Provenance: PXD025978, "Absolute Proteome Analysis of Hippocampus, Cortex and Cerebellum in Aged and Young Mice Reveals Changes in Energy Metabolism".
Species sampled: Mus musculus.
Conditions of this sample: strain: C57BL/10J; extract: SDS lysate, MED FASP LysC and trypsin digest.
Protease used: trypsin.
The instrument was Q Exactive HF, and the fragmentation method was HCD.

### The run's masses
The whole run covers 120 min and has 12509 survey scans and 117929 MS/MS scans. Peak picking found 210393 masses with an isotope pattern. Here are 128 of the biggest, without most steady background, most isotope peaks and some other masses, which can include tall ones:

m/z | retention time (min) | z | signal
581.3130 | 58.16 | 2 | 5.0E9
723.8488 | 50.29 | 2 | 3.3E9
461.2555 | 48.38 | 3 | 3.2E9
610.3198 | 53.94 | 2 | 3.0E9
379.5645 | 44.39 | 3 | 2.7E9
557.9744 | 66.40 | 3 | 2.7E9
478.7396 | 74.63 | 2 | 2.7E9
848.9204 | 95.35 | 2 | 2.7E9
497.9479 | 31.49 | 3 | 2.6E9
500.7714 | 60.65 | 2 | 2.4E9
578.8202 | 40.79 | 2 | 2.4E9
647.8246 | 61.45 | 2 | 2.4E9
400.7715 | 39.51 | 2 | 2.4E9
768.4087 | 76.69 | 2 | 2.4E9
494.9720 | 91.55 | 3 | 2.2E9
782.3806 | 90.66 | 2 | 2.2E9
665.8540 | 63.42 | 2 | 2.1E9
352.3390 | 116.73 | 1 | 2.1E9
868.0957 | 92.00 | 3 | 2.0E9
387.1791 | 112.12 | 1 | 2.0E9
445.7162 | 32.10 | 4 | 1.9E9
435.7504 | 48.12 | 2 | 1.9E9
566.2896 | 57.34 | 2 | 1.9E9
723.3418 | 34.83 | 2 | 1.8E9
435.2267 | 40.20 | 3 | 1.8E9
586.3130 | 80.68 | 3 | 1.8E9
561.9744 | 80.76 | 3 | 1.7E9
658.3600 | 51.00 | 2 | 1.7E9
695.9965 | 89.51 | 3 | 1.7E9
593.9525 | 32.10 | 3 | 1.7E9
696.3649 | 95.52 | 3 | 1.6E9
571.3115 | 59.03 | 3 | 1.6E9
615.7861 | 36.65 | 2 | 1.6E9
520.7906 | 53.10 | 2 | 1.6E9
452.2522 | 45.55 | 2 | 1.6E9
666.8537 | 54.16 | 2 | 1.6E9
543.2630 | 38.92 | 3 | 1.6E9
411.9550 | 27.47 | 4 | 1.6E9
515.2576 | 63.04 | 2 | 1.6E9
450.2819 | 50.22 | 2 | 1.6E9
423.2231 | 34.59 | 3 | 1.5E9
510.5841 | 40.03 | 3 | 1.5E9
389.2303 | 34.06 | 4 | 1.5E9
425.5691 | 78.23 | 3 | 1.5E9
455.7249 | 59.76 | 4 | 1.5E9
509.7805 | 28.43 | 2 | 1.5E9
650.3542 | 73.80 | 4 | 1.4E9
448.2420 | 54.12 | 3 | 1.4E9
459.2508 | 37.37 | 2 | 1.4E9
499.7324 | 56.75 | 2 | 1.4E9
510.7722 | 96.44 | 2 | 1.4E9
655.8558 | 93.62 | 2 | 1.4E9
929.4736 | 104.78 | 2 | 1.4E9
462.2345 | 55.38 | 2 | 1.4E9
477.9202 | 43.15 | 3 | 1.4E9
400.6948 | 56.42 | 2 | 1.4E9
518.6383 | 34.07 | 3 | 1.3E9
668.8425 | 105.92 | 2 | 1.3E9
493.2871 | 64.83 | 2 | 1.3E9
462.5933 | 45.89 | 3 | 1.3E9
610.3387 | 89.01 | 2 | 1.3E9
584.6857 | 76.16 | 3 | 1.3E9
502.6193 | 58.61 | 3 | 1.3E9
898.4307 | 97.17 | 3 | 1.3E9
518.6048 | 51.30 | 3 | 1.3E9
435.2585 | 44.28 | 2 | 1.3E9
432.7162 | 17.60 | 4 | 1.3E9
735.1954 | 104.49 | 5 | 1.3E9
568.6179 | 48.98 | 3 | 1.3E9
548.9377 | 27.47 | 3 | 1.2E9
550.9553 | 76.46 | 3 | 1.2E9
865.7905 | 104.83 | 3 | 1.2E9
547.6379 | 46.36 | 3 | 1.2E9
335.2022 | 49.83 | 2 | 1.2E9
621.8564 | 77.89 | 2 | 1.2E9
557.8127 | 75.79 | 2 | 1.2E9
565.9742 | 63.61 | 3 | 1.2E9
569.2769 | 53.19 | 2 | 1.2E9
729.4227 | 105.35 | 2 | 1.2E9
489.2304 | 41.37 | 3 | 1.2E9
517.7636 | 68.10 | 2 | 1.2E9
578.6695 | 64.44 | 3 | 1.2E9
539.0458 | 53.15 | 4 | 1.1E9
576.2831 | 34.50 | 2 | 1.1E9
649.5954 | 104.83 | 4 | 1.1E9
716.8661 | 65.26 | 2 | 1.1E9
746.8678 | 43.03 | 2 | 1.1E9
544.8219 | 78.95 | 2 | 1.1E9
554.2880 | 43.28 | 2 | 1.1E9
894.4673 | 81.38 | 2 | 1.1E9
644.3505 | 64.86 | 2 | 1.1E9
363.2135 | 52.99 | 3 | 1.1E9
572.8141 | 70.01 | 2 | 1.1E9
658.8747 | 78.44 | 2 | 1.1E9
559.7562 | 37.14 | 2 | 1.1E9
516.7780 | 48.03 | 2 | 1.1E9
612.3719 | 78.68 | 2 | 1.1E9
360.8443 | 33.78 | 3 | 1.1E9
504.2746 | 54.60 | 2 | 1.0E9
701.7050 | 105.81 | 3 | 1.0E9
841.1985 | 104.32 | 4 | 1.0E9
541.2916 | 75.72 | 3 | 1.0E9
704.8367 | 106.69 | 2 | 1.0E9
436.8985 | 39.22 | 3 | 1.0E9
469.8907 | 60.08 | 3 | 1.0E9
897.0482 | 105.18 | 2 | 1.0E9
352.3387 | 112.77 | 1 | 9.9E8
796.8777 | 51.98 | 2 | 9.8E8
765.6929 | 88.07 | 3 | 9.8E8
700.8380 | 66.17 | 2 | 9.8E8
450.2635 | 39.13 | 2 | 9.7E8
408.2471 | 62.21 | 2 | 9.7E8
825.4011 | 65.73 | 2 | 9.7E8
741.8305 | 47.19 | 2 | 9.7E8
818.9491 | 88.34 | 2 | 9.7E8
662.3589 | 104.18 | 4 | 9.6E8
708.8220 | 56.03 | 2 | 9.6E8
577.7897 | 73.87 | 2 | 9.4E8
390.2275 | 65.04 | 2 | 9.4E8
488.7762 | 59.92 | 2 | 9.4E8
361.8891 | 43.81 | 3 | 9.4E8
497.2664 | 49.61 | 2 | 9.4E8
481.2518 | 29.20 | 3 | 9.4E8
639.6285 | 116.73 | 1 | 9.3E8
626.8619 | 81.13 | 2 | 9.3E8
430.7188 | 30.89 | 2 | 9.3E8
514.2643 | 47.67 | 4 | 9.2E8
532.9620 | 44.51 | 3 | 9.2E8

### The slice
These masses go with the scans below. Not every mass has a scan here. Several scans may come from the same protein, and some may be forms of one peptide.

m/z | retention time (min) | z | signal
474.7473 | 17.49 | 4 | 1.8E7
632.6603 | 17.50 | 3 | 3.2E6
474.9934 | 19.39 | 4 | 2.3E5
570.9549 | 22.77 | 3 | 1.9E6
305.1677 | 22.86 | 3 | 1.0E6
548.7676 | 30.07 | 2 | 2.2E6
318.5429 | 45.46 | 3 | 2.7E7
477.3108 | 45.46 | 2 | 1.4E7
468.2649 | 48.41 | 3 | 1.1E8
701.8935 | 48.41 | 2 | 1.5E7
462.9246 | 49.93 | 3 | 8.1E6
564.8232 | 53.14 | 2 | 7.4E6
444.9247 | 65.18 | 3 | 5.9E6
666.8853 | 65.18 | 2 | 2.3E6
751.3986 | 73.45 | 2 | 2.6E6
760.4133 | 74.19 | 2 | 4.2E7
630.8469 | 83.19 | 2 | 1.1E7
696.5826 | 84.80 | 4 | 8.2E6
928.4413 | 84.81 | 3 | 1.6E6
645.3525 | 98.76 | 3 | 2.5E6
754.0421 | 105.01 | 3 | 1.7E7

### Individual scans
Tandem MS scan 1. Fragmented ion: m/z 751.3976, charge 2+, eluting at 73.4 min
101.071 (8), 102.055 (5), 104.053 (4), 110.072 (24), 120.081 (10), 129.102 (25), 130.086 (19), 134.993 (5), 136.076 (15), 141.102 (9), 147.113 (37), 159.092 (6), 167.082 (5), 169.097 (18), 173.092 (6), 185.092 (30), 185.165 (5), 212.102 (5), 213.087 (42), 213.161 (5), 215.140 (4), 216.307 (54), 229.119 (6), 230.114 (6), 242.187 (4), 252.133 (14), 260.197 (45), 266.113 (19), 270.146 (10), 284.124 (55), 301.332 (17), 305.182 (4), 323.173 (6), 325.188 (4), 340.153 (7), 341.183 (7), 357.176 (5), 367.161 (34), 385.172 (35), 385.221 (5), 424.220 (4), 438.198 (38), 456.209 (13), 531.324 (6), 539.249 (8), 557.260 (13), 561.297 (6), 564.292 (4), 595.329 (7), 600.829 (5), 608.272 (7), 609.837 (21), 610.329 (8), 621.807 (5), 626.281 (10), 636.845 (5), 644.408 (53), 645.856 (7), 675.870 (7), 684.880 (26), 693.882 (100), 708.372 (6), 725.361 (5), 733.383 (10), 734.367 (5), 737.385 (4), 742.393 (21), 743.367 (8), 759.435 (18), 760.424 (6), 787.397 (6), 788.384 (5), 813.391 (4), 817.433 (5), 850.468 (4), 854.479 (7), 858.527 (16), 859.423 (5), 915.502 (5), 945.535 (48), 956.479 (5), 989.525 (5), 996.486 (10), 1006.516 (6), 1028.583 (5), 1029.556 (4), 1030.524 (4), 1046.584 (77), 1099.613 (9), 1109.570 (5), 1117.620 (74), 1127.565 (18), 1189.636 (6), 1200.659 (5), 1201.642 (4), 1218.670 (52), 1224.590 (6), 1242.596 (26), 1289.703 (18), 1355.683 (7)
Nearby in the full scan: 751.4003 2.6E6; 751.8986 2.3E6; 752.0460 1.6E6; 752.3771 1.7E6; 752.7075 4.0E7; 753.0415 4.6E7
Potential peptides: {"DPATATSVDLRDIK": "99%"}
Peak labels: 129.10 -> y1-H2O | 130.09 -> y1-NH3 | 141.10 -> int. PA-CO | 147.11 -> y1 | 169.10 -> int. PA | 173.09 -> int. AT | 185.09 -> a2 | 213.09 -> b2 | 229.12 -> int. DL | 242.19 -> y2-H2O | 252.13 -> int. PAT-H2O | 260.20 -> y2 | 266.11 -> b3-H2O | 270.15 -> int. PAT | 284.12 -> b3 | 341.18 -> int. PATA | 357.18 -> a4 | 367.16 -> b4-H2O | 385.17 -> b4 | 385.22 -> int. DLR | 438.20 -> b5-H2O | 456.21 -> b5 | 531.32 -> y4 | 539.25 -> b6-H2O | 557.26 -> b6 | 564.29 -> b11 2+ | 600.83 -> y11-H2O 2+ | 609.84 -> y11 2+ | 621.81 -> b12 2+ | 626.28 -> b7-H2O | 636.85 -> y12-NH3 2+ | 644.41 -> y5 | 684.88 -> y13-H2O 2+ | 693.88 -> y13 2+ | 742.39 -> precursor-H2O 2+ | 759.44 -> y6 | 945.54 -> y8 | 1029.56 -> y9-NH3 | 1046.58 -> y9 | 1099.61 -> y10-H2O | 1117.62 -> y10 | 1127.57 -> b11 | 1200.66 -> y11-H2O | 1201.64 -> y11-NH3 | 1218.67 -> y11 | 1224.59 -> b12-H2O | 1242.60 -> b12 | 1289.70 -> y12 | 1355.68 -> b13

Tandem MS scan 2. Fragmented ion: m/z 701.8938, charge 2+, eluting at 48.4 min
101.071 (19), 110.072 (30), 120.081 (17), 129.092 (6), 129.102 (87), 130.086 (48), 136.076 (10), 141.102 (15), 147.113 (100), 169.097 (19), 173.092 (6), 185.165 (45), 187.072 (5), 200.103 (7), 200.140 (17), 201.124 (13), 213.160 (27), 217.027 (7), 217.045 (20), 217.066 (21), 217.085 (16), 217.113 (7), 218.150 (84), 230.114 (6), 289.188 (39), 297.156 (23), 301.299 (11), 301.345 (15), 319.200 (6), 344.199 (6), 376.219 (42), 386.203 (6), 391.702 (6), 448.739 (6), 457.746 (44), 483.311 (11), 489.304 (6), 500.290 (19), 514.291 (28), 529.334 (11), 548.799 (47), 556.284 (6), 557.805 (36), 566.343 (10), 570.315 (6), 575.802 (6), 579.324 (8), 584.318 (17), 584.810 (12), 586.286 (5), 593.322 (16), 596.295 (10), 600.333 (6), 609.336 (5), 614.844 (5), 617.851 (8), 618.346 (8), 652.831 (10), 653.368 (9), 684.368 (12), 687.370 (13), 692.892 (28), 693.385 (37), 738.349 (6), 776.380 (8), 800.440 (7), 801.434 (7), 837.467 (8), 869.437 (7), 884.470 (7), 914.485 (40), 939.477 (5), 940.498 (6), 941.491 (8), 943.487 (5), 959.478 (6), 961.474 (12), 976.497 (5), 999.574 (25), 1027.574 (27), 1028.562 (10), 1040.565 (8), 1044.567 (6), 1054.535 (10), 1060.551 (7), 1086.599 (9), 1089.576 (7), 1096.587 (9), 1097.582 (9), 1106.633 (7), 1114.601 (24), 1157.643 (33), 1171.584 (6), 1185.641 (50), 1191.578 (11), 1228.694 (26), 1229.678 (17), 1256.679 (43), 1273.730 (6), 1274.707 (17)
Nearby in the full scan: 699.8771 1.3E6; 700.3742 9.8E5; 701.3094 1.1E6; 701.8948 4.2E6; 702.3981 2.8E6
Potential peptides: {"PAQIRFSNISAAK": "99%"}
Peak labels: 101.07 -> immonium Q | 120.08 -> immonium F | 129.10 -> y1-H2O | 130.09 -> y1-NH3 | 141.10 -> a2 | 147.11 -> y1 | 169.10 -> b2 | 200.10 -> int. AQ | 200.14 -> y2-H2O | 201.12 -> y2-NH3 | 218.15 -> y2 | 230.11 -> int. SAA | 289.19 -> y3 | 297.16 -> b3 | 376.22 -> y4 | 386.20 -> int. NISA | 448.74 -> b8-H2O 2+ | 457.75 -> b8 2+ | 489.30 -> y5 | 514.29 -> b9 2+ | 548.80 -> b10-H2O 2+ | 557.81 -> b10 2+ | 566.34 -> b5 | 584.32 -> b11-H2O 2+ | 584.81 -> b11-NH3 2+ | 593.32 -> b11 2+ | 609.34 -> y11-NH3 2+ | 617.85 -> y11 2+ | 653.37 -> y12 2+ | 692.89 -> precursor-H2O 2+ | 693.39 -> precursor-NH3 2+ | 800.44 -> b7 | 914.49 -> b8 | 999.57 -> a9 | 1027.57 -> b9 | 1096.59 -> b10-H2O | 1097.58 -> b10-NH3 | 1106.63 -> y10 | 1114.60 -> b10 | 1157.64 -> a11 | 1185.64 -> b11 | 1256.68 -> b12

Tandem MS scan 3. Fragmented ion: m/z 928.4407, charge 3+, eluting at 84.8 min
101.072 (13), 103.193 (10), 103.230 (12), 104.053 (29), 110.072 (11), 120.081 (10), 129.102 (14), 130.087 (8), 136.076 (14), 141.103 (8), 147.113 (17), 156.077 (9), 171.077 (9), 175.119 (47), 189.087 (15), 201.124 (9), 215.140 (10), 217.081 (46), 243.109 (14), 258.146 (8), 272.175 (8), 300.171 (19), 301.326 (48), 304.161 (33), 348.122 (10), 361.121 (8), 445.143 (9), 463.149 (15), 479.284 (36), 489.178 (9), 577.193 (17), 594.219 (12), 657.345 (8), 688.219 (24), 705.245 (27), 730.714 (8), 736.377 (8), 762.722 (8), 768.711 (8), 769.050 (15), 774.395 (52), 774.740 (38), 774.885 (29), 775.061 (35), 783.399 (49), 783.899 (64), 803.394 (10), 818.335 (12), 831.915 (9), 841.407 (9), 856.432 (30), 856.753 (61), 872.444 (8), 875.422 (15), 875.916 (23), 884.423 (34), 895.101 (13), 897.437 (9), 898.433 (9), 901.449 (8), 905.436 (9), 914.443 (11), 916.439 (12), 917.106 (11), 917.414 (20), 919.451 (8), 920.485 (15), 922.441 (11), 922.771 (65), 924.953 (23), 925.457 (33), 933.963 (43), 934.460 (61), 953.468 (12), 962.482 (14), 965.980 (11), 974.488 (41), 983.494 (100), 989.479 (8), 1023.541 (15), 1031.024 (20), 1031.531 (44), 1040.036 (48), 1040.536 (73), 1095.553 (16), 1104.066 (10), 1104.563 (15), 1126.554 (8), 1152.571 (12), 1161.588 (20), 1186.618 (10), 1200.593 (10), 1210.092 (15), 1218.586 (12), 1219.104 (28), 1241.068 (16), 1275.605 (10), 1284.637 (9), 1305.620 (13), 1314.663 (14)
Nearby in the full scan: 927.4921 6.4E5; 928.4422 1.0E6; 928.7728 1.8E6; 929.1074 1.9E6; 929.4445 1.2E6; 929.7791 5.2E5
Potential peptides: {"TDMDNQIVVSDYAQMDRVLREER": "99%"}
Peak labels: 101.07 -> immonium Q | 104.05 -> immonium M | 136.08 -> immonium Y | 175.12 -> y1 | 189.09 -> a2 | 217.08 -> b2 | 243.11 -> int. NQ | 304.16 -> y2 | 348.12 -> b3 | 445.14 -> b4-H2O | 463.15 -> b4 | 479.28 -> y7 2+ | 489.18 -> int. MDNQ | 577.19 -> b5 | 657.35 -> y10-H2O 2+ | 688.22 -> b6-NH3 | 705.25 -> b6 | 774.40 -> y12-H2O 2+ | 774.89 -> y12-NH3 2+ | 783.40 -> y12 2+ | 783.90 -> y12 2+ M+1 | 818.34 -> b7 | 831.92 -> y13-H2O 2+ | 875.42 -> y14-H2O 2+ | 875.92 -> y14-NH3 2+ | 884.42 -> y14 2+ | 917.41 -> b8 | 922.44 -> precursor-H2O 3+ | 922.77 -> precursor-NH3 3+ | 924.95 -> y15-H2O 2+ | 925.46 -> y15-NH3 2+ | 933.96 -> y15 2+ | 934.46 -> y15 2+ M+1 | 974.49 -> y16-H2O 2+ | 983.49 -> y16 2+ | 1031.02 -> y17-H2O 2+ | 1031.53 -> y17-NH3 2+ | 1040.04 -> y17 2+ | 1040.54 -> y17 2+ M+1 | 1095.55 -> y18-NH3 2+ | 1104.07 -> y18 2+ | 1104.56 -> y18 2+ M+1 | 1152.57 -> y19-NH3 2+ | 1210.09 -> y20-NH3 2+ | 1218.59 -> y20 2+ | 1275.61 -> y21-NH3 2+ | 1314.66 -> y10-NH3

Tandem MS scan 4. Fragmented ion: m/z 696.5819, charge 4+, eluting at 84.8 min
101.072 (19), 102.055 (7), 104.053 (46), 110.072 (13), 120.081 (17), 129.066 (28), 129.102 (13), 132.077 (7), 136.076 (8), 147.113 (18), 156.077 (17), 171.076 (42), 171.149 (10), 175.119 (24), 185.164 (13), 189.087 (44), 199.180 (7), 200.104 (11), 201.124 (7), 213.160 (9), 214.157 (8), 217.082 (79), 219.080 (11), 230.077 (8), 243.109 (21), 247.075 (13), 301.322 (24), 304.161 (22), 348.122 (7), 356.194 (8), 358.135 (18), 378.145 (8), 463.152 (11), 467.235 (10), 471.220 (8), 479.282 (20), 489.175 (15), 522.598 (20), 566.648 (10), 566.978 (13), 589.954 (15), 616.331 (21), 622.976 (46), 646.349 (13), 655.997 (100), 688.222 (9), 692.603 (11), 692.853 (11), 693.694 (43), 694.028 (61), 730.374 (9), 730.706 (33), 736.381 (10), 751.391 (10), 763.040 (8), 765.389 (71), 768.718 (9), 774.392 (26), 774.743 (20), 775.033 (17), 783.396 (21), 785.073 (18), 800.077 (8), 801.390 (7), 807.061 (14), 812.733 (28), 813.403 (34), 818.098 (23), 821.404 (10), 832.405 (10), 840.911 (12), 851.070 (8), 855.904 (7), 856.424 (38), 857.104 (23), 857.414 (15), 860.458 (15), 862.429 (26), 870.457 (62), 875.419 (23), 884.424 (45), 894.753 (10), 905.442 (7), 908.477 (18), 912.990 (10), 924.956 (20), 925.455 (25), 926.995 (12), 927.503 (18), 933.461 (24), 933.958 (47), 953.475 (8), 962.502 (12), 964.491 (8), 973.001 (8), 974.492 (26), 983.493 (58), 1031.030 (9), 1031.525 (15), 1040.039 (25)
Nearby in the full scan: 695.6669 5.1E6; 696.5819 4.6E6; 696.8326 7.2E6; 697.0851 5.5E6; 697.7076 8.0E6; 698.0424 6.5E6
Same neutral mass as scan 3, at another charge and at about the same time. The peaks in common include scan 3's y1, y2, y7 2+, y12 2+, y14 2+, y15 2+, y16 2+ and y17 2+.
Potential peptides: {"TDMDNQIVVSDYAQMDRVLREER": "99%"}
Peak labels: 101.07 -> immonium Q | 102.06 -> immonium E | 104.05 -> immonium M | 136.08 -> immonium Y | 175.12 -> y1 | 185.16 -> int. IV-CO | 189.09 -> a2 | 200.10 -> int. AQ | 213.16 -> int. IV | 217.08 -> b2 | 219.08 -> int. DM-CO | 230.08 -> int. DN | 243.11 -> int. NQ | 247.08 -> int. DM | 304.16 -> y2 | 348.12 -> b3 | 356.19 -> int. NQI | 358.14 -> int. DNQ | 463.15 -> b4 | 471.22 -> int. DNQI | 479.28 -> y7 2+ | 489.18 -> int. MDNQ | 522.60 -> y12 3+ | 589.95 -> y14 3+ | 622.98 -> y15 3+ | 656.00 -> y16 3+ | 688.22 -> b6-NH3 | 692.85 -> y11-H2O 2+ | 693.69 -> y17 3+ | 694.03 -> y17 3+ M+1 | 736.38 -> y18 3+ | 774.39 -> y19 3+ | 783.40 -> y12 2+ | 812.73 -> y20 3+ | 832.41 -> y13-NH3 2+ | 840.91 -> y13 2+ | 856.42 -> y21 3+ | 875.42 -> y14-H2O 2+ | 884.42 -> y14 2+ | 894.75 -> y22 3+ | 924.96 -> y15-H2O 2+ | 925.46 -> y15-NH3 2+ | 933.96 -> y15 2+ | 974.49 -> y16-H2O 2+ | 983.49 -> y16 2+ | 1031.03 -> y17-H2O 2+ | 1031.53 -> y17-NH3 2+ | 1040.04 -> y17 2+

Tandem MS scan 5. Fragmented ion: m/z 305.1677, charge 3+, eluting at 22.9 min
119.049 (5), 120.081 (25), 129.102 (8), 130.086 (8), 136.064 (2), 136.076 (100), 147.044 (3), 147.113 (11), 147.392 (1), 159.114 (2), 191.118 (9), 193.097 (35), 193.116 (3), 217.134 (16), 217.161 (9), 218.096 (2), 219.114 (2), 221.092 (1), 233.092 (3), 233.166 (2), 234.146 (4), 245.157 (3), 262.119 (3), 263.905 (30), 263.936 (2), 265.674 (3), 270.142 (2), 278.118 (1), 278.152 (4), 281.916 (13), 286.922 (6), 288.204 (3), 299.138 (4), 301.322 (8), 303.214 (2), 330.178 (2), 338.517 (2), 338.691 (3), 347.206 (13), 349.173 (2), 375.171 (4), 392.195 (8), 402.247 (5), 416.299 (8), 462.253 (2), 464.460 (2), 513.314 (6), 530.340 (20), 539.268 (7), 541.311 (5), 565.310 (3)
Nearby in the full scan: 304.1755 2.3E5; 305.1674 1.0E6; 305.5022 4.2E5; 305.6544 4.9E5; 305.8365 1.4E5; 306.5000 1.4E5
Potential peptides: {"GYYNLRK": "99%"}
Peak labels: 129.10 -> y1-H2O | 130.09 -> y1-NH3 | 136.08 -> immonium Y | 147.11 -> y1 | 193.10 -> a2 | 221.09 -> b2 | 265.67 -> y4 2+ | 303.21 -> y2 | 338.69 -> y5-NH3 2+ | 347.21 -> y5 2+ | 416.30 -> y3 | 513.31 -> y4-NH3 | 530.34 -> y4

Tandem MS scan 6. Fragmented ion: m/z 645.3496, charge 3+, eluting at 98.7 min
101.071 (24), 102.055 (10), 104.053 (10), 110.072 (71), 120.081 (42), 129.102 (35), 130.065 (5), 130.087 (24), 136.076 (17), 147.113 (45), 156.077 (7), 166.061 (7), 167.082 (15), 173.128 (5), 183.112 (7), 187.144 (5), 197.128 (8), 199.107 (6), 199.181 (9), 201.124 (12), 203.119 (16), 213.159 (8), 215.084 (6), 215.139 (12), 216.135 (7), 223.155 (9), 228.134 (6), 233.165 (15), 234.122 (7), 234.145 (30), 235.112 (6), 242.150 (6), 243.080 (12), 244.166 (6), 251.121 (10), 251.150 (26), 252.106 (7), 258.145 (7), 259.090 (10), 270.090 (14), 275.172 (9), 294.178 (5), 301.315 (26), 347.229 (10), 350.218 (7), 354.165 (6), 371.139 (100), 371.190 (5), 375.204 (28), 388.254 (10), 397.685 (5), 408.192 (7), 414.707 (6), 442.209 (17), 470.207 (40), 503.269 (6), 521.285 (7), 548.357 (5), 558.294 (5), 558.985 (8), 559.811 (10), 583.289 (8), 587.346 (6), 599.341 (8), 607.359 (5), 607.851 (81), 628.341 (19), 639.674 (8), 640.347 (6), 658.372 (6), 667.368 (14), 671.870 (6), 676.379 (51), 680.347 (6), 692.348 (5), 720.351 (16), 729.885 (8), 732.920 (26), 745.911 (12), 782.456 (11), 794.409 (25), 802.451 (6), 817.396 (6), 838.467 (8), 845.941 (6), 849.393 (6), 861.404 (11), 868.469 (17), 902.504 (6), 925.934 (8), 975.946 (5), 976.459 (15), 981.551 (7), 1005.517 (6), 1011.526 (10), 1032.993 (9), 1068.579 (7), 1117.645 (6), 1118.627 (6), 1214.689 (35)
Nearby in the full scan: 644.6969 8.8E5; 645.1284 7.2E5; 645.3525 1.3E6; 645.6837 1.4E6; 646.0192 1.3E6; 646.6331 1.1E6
Potential peptides: {"[Gln->pyro-Glu]-QMQVLHPAARMLVELSK": "99%"}
Peak labels: 101.07 -> immonium Q | 102.06 -> immonium E | 104.05 -> immonium M | 110.07 -> immonium H | 129.10 -> y1-H2O | 130.09 -> y1-NH3 | 147.11 -> y1 | 173.13 -> int. LS-CO | 183.11 -> int. LS-H2O | 201.12 -> int. LS | 213.16 -> int. VL | 215.08 -> a2 | 216.14 -> y2-H2O | 223.16 -> int. LH-CO | 228.13 -> int. QV | 234.15 -> y2 | 243.08 -> b2 | 251.15 -> int. LH | 347.23 -> y3 | 350.22 -> int. VLH | 371.14 -> b3 | 442.21 -> a4 | 470.21 -> b4 | 558.29 -> b10 2+ | 583.29 -> b5 | 599.34 -> y11-NH3 2+ | 607.85 -> y11 2+ | 639.67 -> precursor-NH3 3+ | 667.37 -> y12-H2O 2+ | 676.38 -> y12 2+ | 680.35 -> b12 2+ | 720.35 -> b6 | 729.89 -> b13 2+ | 732.92 -> y13 2+ | 782.46 -> y14 2+ | 794.41 -> b14 2+ | 817.40 -> b7 | 1117.65 -> y10 | 1214.69 -> y11

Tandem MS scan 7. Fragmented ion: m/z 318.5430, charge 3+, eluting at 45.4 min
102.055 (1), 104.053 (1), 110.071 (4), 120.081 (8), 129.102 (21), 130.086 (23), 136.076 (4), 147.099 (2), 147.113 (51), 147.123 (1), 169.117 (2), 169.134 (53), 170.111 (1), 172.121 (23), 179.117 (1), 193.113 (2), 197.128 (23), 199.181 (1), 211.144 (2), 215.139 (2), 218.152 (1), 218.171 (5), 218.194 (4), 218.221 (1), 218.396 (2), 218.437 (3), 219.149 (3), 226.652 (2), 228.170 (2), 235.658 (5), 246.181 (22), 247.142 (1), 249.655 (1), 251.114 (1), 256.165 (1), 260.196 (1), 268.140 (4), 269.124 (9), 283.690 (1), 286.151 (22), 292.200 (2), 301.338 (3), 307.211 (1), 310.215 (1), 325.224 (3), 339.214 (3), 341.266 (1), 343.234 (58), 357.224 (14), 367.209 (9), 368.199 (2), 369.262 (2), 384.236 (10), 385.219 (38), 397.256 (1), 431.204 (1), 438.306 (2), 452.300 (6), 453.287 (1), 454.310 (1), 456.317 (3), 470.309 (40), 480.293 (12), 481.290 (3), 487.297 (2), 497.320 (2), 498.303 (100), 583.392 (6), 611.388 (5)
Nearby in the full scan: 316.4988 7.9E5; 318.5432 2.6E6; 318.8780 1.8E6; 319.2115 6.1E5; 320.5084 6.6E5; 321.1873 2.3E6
Potential peptides: {"ERVLIPVK": "99%"}
Peak labels: 102.06 -> a1 | 129.10 -> y1-H2O | 130.09 -> y1-NH3 | 147.11 -> y1 | 169.13 -> int. PV-CO | 172.12 -> y3 2+ | 193.11 -> b3 2+ | 197.13 -> int. PV | 211.14 -> int. IP | 228.17 -> y2-H2O | 246.18 -> y2 | 249.66 -> b4 2+ | 268.14 -> b2-H2O | 269.12 -> b2-NH3 | 286.15 -> b2 | 310.22 -> int. IPV | 325.22 -> y3-H2O | 343.23 -> y3 | 357.22 -> a3 | 367.21 -> b3-H2O | 369.26 -> int. RVL | 385.22 -> b3 | 438.31 -> y4-H2O | 456.32 -> y4 | 470.31 -> a4 | 480.29 -> b4-H2O | 498.30 -> b4 | 583.39 -> a5 | 611.39 -> b5

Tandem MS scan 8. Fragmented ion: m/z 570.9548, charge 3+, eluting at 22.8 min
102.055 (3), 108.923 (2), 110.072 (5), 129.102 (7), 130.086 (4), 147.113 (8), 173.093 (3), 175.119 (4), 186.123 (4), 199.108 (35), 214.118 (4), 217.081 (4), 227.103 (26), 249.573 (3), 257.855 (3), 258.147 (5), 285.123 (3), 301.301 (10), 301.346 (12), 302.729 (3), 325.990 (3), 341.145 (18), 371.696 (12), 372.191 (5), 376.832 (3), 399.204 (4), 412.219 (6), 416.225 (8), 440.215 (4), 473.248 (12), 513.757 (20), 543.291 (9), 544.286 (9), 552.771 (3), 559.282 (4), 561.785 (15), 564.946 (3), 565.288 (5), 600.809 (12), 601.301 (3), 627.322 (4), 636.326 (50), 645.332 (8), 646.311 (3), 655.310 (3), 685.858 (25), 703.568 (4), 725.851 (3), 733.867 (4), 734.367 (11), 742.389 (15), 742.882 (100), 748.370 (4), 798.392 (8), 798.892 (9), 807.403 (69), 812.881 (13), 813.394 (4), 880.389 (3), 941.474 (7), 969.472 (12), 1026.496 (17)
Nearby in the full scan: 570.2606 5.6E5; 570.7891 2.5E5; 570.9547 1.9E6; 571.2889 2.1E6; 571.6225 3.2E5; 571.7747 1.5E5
Potential peptides: {"PENVASRSGAPTAGPGSR": "99%"}
Peak labels: 102.06 -> immonium E | 173.09 -> int. TA | 175.12 -> y1 | 186.12 -> int. NV-CO | 199.11 -> a2 | 214.12 -> int. NV | 227.10 -> b2 | 258.15 -> int. VAS | 341.15 -> b3 | 371.70 -> y8 2+ | 399.20 -> y4-NH3 | 412.22 -> a4 | 416.23 -> y4 | 440.22 -> b4 | 473.25 -> y5 | 544.29 -> y6 | 564.95 -> precursor-H2O 3+ | 600.81 -> y13 2+ | 627.32 -> y7-H2O | 636.33 -> y14 2+ | 645.33 -> y7 | 685.86 -> y15 2+ | 734.37 -> y16-NH3 2+ | 742.39 -> y8 | 742.88 -> y16 2+ | 798.39 -> y17-H2O 2+ | 798.89 -> y17-NH3 2+ | 807.40 -> y17 2+ | 941.47 -> a10 | 969.47 -> b10

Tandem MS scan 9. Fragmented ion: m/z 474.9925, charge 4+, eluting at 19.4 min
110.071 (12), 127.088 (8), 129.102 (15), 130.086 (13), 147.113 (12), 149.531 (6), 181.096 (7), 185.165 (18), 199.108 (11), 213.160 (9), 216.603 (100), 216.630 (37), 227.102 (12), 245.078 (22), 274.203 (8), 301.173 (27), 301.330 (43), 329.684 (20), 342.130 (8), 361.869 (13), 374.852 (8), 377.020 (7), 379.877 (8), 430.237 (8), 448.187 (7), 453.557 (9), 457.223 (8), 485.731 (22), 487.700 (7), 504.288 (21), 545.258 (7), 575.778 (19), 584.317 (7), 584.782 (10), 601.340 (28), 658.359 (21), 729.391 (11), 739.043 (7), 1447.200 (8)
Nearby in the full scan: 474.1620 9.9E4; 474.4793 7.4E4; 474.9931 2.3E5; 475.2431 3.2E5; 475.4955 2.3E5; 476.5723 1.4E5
Potential peptides: {"PEN[Deamidated]VASRSGAPTAGPGSRGK": "90%"}
Peak labels: 129.10 -> y1-H2O | 130.09 -> y1-NH3 | 147.11 -> y1 | 199.11 -> a2 | 227.10 -> b2 | 301.17 -> y6 2+ | 329.68 -> y7 2+ | 342.13 -> b3 | 430.24 -> y4-NH3 | 485.73 -> b10 2+ | 504.29 -> y5 | 575.78 -> b12-H2O 2+ | 584.32 -> y6-NH3 | 584.78 -> b12 2+ | 601.34 -> y6 | 658.36 -> y7 | 729.39 -> y8

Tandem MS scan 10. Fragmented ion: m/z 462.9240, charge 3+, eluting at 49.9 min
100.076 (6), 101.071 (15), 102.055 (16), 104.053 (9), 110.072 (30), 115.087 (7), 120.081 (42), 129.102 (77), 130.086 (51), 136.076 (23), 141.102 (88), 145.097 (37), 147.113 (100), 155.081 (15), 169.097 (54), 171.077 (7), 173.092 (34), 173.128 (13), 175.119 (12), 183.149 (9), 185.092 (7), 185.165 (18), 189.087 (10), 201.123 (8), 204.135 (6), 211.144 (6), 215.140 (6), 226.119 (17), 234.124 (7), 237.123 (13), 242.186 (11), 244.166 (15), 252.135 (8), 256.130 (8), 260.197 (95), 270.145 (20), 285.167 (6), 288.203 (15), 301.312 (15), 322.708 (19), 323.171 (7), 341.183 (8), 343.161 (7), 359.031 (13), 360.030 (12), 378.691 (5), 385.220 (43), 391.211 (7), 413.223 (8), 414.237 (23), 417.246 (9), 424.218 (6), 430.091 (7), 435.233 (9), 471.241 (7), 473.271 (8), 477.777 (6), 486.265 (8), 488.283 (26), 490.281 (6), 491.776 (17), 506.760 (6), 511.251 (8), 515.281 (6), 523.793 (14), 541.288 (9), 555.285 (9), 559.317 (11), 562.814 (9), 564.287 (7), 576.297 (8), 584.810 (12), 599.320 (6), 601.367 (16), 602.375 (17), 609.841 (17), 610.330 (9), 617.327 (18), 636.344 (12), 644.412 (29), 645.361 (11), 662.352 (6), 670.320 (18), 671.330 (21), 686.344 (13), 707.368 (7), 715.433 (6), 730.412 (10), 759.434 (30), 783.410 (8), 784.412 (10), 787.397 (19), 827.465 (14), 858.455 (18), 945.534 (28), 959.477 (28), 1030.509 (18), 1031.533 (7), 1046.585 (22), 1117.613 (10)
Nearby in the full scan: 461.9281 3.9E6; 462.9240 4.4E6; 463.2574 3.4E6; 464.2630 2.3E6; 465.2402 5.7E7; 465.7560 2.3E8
Against scan 1, the neutral mass is about 115.03 Da lighter. The peaks in common include that scan's y1, y2, y5, y6, y8, y9, y10 and y11 2+. Shifted by that mass, divided by the ion's charge: scan 1's b3 to 169.10 (b2 here), b4 to 270.15 (b3 here), b5 to 341.18 (b4 here), b12 2+ to 564.29 (b11 2+ here).
Potential peptides: {"PATATSVDLRDIK": "99%"}
Peak labels: 129.10 -> y1-H2O | 130.09 -> y1-NH3 | 141.10 -> a2 | 147.11 -> y1 | 169.10 -> b2 | 242.19 -> y2-H2O | 252.14 -> b3-H2O | 260.20 -> y2 | 270.15 -> b3 | 322.71 -> y5 2+ | 323.17 -> b4-H2O | 341.18 -> b4 | 385.22 -> int. DLR | 424.22 -> b5-H2O | 473.27 -> y8 2+ | 511.25 -> b6-H2O | 515.28 -> y9-NH3 2+ | 523.79 -> y9 2+ | 555.29 -> b11-H2O 2+ | 559.32 -> y10 2+ | 564.29 -> b11 2+ | 609.84 -> y11 2+ | 610.33 -> b7-H2O | 636.34 -> y12-H2O 2+ | 644.41 -> y5 | 645.36 -> y12 2+ | 759.43 -> y6 | 945.53 -> y8 | 1046.59 -> y9 | 1117.61 -> y10

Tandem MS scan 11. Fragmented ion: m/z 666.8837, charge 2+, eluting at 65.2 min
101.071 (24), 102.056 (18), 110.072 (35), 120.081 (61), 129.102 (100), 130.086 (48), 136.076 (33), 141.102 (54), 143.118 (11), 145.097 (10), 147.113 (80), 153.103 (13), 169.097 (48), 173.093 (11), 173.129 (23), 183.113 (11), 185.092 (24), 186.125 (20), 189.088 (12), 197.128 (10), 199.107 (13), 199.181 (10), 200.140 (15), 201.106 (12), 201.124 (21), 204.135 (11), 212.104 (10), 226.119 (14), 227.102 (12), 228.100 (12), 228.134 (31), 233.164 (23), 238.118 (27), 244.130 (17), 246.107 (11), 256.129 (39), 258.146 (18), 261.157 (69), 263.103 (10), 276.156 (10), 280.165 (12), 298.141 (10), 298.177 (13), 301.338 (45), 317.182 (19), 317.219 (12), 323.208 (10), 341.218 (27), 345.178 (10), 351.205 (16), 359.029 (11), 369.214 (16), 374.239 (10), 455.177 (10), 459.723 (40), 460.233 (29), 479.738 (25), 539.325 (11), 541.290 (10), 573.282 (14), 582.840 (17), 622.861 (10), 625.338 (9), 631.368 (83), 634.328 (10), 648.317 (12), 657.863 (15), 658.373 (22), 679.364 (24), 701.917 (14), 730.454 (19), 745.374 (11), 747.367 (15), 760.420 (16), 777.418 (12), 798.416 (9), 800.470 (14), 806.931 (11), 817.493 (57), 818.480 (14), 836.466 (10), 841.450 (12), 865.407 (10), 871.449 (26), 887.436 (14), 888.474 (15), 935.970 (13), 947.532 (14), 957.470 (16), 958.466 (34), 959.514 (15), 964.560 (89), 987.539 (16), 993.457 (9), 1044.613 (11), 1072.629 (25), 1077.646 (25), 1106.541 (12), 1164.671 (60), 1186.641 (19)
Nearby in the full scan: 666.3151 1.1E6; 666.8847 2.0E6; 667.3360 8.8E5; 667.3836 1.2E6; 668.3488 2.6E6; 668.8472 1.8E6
Potential peptides: {"APSLFSSRILNK": "99%"}
Peak labels: 120.08 -> immonium F | 129.10 -> y1-H2O | 130.09 -> y1-NH3 | 141.10 -> a2 | 147.11 -> y1 | 169.10 -> b2 | 173.13 -> int. SL-CO | 183.11 -> int. SL-H2O | 185.09 -> int. PS | 201.12 -> int. SL | 228.13 -> a3 | 238.12 -> b3-H2O | 244.13 -> y2-NH3 | 256.13 -> b3 | 261.16 -> y2 | 280.17 -> int. PSL-H2O | 298.18 -> int. PSL | 341.22 -> a4 | 351.21 -> b4-H2O | 369.21 -> b4 | 374.24 -> y3 | 539.33 -> y9 2+ | 582.84 -> y10 2+ | 622.86 -> y11-NH3 2+ | 631.37 -> y11 2+ | 658.37 -> precursor-NH3 2+ | 730.45 -> y6 | 800.47 -> y7-NH3 | 817.49 -> y7 | 947.53 -> y8-NH3 | 964.56 -> y8 | 1044.61 -> a10 | 1072.63 -> b10 | 1077.65 -> y9 | 1164.67 -> y10 | 1186.64 -> b11

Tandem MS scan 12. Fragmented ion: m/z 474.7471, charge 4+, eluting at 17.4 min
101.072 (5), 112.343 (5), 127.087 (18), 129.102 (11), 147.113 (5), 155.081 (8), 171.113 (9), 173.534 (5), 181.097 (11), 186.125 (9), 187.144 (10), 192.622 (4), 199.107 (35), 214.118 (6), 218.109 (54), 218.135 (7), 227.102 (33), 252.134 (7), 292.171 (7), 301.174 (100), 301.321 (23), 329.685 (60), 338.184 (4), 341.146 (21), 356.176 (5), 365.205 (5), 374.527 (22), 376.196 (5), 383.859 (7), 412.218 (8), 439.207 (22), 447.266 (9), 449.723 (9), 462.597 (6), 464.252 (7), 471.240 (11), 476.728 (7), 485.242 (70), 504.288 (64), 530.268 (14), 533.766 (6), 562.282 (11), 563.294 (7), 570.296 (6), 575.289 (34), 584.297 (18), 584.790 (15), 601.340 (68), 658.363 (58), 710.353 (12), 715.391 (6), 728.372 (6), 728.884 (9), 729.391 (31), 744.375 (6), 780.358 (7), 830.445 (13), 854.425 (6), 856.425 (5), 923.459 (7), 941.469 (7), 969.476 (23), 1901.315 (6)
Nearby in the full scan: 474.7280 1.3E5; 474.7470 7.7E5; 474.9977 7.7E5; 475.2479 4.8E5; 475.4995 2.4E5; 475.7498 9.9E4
Against scan 9, the neutral mass is about 0.98 Da lighter. Recurring here: scan 9's b2, y1, y5, y6, y6 2+, y7, y7 2+ and y8. Moved by the same mass, divided by the ion's charge: scan 9's b3 to 341.15, b10 2+ to 485.24, b12 2+ to 584.30.
Potential peptides: {"PENVASRSGAPTAGPGSRGK": "99%"}
Peak labels: 127.09 -> int. GP-CO | 129.10 -> y1-H2O | 147.11 -> y1 | 155.08 -> int. GP | 171.11 -> int. VA | 186.13 -> y2-H2O | 199.11 -> a2 | 214.12 -> int. NV | 227.10 -> b2 | 292.17 -> y6-H2O 2+ | 301.17 -> y6 2+ | 329.69 -> y7 2+ | 341.15 -> b3 | 365.21 -> y8 2+ | 447.27 -> y4 | 449.72 -> b9 2+ | 464.25 -> y10 2+ | 476.73 -> b10-NH3 2+ | 485.24 -> b10 2+ | 504.29 -> y5 | 533.77 -> b11 2+ | 575.29 -> b12-H2O 2+ | 584.30 -> b12 2+ | 601.34 -> y6 | 658.36 -> y7 | 728.88 -> y16 2+ | 729.39 -> y8 | 830.45 -> y9 | 969.48 -> b10

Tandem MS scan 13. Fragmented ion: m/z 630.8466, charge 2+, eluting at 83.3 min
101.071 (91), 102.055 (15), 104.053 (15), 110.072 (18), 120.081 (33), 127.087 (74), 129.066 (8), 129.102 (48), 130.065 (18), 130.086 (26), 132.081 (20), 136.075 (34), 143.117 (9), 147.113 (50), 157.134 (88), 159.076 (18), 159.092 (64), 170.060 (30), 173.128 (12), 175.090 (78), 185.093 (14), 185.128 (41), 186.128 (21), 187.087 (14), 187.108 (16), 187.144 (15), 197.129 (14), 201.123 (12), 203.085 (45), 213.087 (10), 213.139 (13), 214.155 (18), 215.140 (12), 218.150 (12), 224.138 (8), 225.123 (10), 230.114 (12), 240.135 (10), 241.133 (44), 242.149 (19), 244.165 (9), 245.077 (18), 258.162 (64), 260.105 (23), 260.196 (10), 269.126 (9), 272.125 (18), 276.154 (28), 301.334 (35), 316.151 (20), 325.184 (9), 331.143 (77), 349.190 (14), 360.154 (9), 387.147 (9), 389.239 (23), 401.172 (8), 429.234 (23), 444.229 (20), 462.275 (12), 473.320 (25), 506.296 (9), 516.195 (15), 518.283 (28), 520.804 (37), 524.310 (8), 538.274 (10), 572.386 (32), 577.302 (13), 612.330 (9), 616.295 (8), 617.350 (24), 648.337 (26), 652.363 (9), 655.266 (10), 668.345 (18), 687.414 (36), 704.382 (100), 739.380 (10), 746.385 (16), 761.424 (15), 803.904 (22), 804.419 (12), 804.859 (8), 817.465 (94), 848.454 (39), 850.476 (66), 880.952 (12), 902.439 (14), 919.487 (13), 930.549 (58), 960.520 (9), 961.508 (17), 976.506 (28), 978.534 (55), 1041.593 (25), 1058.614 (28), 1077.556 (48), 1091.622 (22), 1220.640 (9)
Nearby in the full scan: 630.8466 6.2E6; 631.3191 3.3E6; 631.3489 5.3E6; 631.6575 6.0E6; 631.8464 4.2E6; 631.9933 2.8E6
Potential peptides: {"AMQLLSVEIEK": "99%"}
Peak labels: 101.07 -> immonium Q | 102.06 -> immonium E | 104.05 -> immonium M | 129.10 -> y1-H2O | 130.09 -> y1-NH3 | 147.11 -> y1 | 175.09 -> a2 | 203.09 -> b2 | 276.15 -> y2 | 316.15 -> int. SVE | 331.14 -> b3 | 389.24 -> y3 | 429.23 -> int. LSVE | 444.23 -> b4 | 518.28 -> y4 | 520.80 -> y9-H2O 2+ | 617.35 -> y5 | 704.38 -> y6 | 817.47 -> y7 | 930.55 -> y8 | 1058.61 -> y9

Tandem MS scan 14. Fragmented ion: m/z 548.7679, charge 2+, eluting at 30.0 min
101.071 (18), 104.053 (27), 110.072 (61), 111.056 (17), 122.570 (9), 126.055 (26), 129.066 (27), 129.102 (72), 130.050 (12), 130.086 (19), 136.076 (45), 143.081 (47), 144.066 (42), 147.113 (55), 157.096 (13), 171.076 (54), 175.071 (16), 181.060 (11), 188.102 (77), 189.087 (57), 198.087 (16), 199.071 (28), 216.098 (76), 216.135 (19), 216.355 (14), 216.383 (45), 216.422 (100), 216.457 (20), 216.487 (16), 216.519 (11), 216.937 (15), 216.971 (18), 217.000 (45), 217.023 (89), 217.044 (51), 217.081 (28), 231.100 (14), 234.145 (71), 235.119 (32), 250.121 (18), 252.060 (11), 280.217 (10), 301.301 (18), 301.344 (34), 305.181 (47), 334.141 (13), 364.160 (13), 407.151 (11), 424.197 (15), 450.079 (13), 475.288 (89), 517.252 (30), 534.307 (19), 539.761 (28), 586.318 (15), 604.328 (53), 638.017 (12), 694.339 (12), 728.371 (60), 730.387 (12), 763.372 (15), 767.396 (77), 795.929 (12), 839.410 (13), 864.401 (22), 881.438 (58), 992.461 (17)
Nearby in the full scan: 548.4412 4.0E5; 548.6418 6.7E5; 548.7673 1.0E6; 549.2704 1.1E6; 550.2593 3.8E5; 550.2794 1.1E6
Potential peptides: {"NTNYEGLASK": "99%"}
Peak labels: 129.10 -> y1-H2O | 130.09 -> y1-NH3 | 136.08 -> immonium Y | 147.11 -> y1 | 188.10 -> a2 | 198.09 -> b2-H2O | 199.07 -> b2-NH3 | 216.10 -> b2 | 216.14 -> y2-H2O | 234.15 -> y2 | 305.18 -> y3 | 475.29 -> y5 | 539.76 -> precursor-H2O 2+ | 586.32 -> y6-H2O | 604.33 -> y6 | 767.40 -> y7 | 881.44 -> y8

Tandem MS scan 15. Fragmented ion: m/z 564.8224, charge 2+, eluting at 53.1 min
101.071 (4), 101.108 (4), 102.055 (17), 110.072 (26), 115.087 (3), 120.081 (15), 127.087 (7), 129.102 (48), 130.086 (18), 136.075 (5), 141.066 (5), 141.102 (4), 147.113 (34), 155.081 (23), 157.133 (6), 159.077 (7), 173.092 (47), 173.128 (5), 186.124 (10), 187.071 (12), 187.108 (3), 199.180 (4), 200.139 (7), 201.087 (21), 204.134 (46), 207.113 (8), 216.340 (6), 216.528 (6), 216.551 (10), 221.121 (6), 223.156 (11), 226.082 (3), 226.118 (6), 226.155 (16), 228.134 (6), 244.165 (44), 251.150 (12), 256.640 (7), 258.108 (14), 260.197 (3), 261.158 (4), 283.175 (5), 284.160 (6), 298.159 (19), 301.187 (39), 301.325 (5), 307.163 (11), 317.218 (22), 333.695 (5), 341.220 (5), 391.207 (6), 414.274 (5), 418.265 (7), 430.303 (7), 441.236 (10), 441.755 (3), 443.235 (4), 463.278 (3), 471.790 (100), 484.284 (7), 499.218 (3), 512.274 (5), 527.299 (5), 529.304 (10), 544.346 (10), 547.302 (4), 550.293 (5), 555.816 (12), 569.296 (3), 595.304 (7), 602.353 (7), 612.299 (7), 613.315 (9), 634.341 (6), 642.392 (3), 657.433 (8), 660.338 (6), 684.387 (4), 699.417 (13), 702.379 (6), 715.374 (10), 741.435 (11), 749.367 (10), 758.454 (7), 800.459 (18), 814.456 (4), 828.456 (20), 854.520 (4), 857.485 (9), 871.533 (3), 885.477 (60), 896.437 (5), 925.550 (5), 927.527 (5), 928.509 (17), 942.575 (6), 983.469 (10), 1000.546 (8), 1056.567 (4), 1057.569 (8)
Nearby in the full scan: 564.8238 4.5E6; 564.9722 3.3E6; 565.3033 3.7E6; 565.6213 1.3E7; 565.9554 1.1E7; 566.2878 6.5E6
Potential peptides: {"ADAIRTSLGPK": "99%"}
Peak labels: 101.11 -> immonium K | 129.10 -> y1-H2O | 130.09 -> y1-NH3 | 147.11 -> y1 | 159.08 -> a2 | 187.07 -> b2 | 226.16 -> y2-H2O | 244.17 -> y2 | 258.11 -> b3 | 283.18 -> y3-H2O | 284.16 -> y3-NH3 | 301.19 -> y3 | 414.27 -> y4 | 463.28 -> y9-NH3 2+ | 471.79 -> y9 2+ | 529.30 -> y10 2+ | 555.82 -> precursor-H2O 2+ | 602.35 -> y6 | 715.37 -> b7 | 758.45 -> y7 | 800.46 -> a8 | 828.46 -> b8 | 857.49 -> a9 | 871.53 -> y8 | 885.48 -> b9 | 925.55 -> y9-NH3 | 942.58 -> y9

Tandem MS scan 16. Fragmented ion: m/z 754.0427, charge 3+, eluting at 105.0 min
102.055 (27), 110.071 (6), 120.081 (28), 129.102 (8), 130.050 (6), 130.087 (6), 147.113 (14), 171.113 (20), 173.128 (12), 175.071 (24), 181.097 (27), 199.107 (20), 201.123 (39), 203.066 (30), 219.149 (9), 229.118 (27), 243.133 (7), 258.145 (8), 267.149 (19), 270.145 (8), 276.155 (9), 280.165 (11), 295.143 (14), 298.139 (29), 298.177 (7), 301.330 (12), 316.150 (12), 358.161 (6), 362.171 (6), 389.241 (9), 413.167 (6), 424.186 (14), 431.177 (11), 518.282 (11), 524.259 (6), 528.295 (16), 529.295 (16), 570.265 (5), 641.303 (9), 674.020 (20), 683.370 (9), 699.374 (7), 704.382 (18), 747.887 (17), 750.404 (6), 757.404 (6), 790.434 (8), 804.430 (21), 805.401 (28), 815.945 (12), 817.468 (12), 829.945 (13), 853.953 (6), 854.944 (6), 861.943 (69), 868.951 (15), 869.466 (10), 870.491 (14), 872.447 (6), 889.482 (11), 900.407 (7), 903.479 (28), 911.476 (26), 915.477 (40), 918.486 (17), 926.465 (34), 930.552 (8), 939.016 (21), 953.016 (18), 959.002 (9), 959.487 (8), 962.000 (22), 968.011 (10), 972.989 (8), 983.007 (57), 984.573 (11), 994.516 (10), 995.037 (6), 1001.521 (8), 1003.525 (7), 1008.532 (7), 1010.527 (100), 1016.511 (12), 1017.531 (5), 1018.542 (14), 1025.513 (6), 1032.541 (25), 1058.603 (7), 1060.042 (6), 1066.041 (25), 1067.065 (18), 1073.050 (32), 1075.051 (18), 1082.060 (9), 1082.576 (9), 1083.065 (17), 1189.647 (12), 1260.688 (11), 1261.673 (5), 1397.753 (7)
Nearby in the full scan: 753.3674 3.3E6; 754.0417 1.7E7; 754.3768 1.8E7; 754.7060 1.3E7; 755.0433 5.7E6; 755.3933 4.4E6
Against scan 13, this peptide measures about 999.43 Da heavier. Recurring here: scan 13's y1, y2, y3, y4, y6, y7, y8 and y9.
Potential peptides: {"DSLDPSFTHAMQLLSVEIEK": "99%"}
Peak labels: 102.06 -> immonium E | 110.07 -> immonium H | 120.08 -> immonium F | 129.10 -> y1-H2O | 130.09 -> y1-NH3 | 147.11 -> y1 | 175.07 -> a2 | 203.07 -> b2 | 258.15 -> y2-H2O | 276.16 -> y2 | 298.14 -> b3-H2O | 316.15 -> b3 | 389.24 -> y3 | 413.17 -> b4-H2O | 431.18 -> b4 | 518.28 -> y4 | 570.27 -> int. PSFTH | 641.30 -> int. PSFTHA | 699.37 -> y12 2+ | 704.38 -> y6 | 817.47 -> y7 | 915.48 -> y16 2+ | 930.55 -> y8 | 972.99 -> y17 2+ | 1058.60 -> y9 | 1073.05 -> y19 2+ | 1189.65 -> y10 | 1260.69 -> y11 | 1397.75 -> y12

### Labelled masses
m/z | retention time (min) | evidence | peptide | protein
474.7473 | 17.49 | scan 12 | PENVASRSGAPTAGPGSRGK | Cct4
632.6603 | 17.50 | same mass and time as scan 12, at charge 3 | PENVASRSGAPTAGPGSRGK | Cct4
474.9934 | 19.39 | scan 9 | PEN[Deamidated]VASRSGAPTAGPGSRGK | Cct4
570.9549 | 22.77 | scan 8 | PENVASRSGAPTAGPGSR | Cct4
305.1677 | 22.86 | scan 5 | GYYNLRK | Dgke
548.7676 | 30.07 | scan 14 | NTNYEGLASK | Dgke
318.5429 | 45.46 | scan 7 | ERVLIPVK | Khdrbs1 (or a close relative)
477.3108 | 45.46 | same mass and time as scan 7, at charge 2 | ERVLIPVK | Khdrbs1 (or a close relative)
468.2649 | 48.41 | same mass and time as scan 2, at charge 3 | PAQIRFSNISAAK | Cct4
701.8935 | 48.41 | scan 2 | PAQIRFSNISAAK | Cct4
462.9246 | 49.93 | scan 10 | PATATSVDLRDIK | Cct4
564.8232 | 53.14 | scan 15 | ADAIRTSLGPK | Cct4
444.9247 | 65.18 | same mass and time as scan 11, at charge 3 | APSLFSSRILNK | Dgke
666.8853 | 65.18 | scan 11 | APSLFSSRILNK | Dgke
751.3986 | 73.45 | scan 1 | DPATATSVDLRDIK | Cct4
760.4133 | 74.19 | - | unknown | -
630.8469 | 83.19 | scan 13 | AMQLLSVEIEK | Khdrbs1
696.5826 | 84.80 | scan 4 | TDMDNQIVVSDYAQMDRVLREER | Cct4
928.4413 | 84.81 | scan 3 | TDMDNQIVVSDYAQMDRVLREER | Cct4
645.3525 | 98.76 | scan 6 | [Gln->pyro-Glu]-QMQVLHPAARMLVELSK | Cct4
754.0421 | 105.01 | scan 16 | DSLDPSFTHAMQLLSVEIEK | Khdrbs1

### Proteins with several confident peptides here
- Scans 1, 2, 3, 4, 6, 8, 9, 10, 12 and 15: 8 peptides of T-complex protein 1 subunit delta (Cct4, P80315). These scans cover residues 2-21, 30-42, 45-55, 80-96, 196-209 and 258-280 of its 539 residues.
- Scans 5, 11 and 14: 3 peptides of Diacylglycerol kinase epsilon (Dgke, Q9R1C6). These scans cover residues 200-209, 355-361 and 390-401 of its 564 residues.
- Scans 7, 13 and 16: 3 peptides of KH domain-containing, RNA-binding, signal transduction-associated protein 1 (Khdrbs1, Q60749). These scans cover residues 112-131 and 158-165 of its 443 residues. 1 of the peptides could also come from a close relative.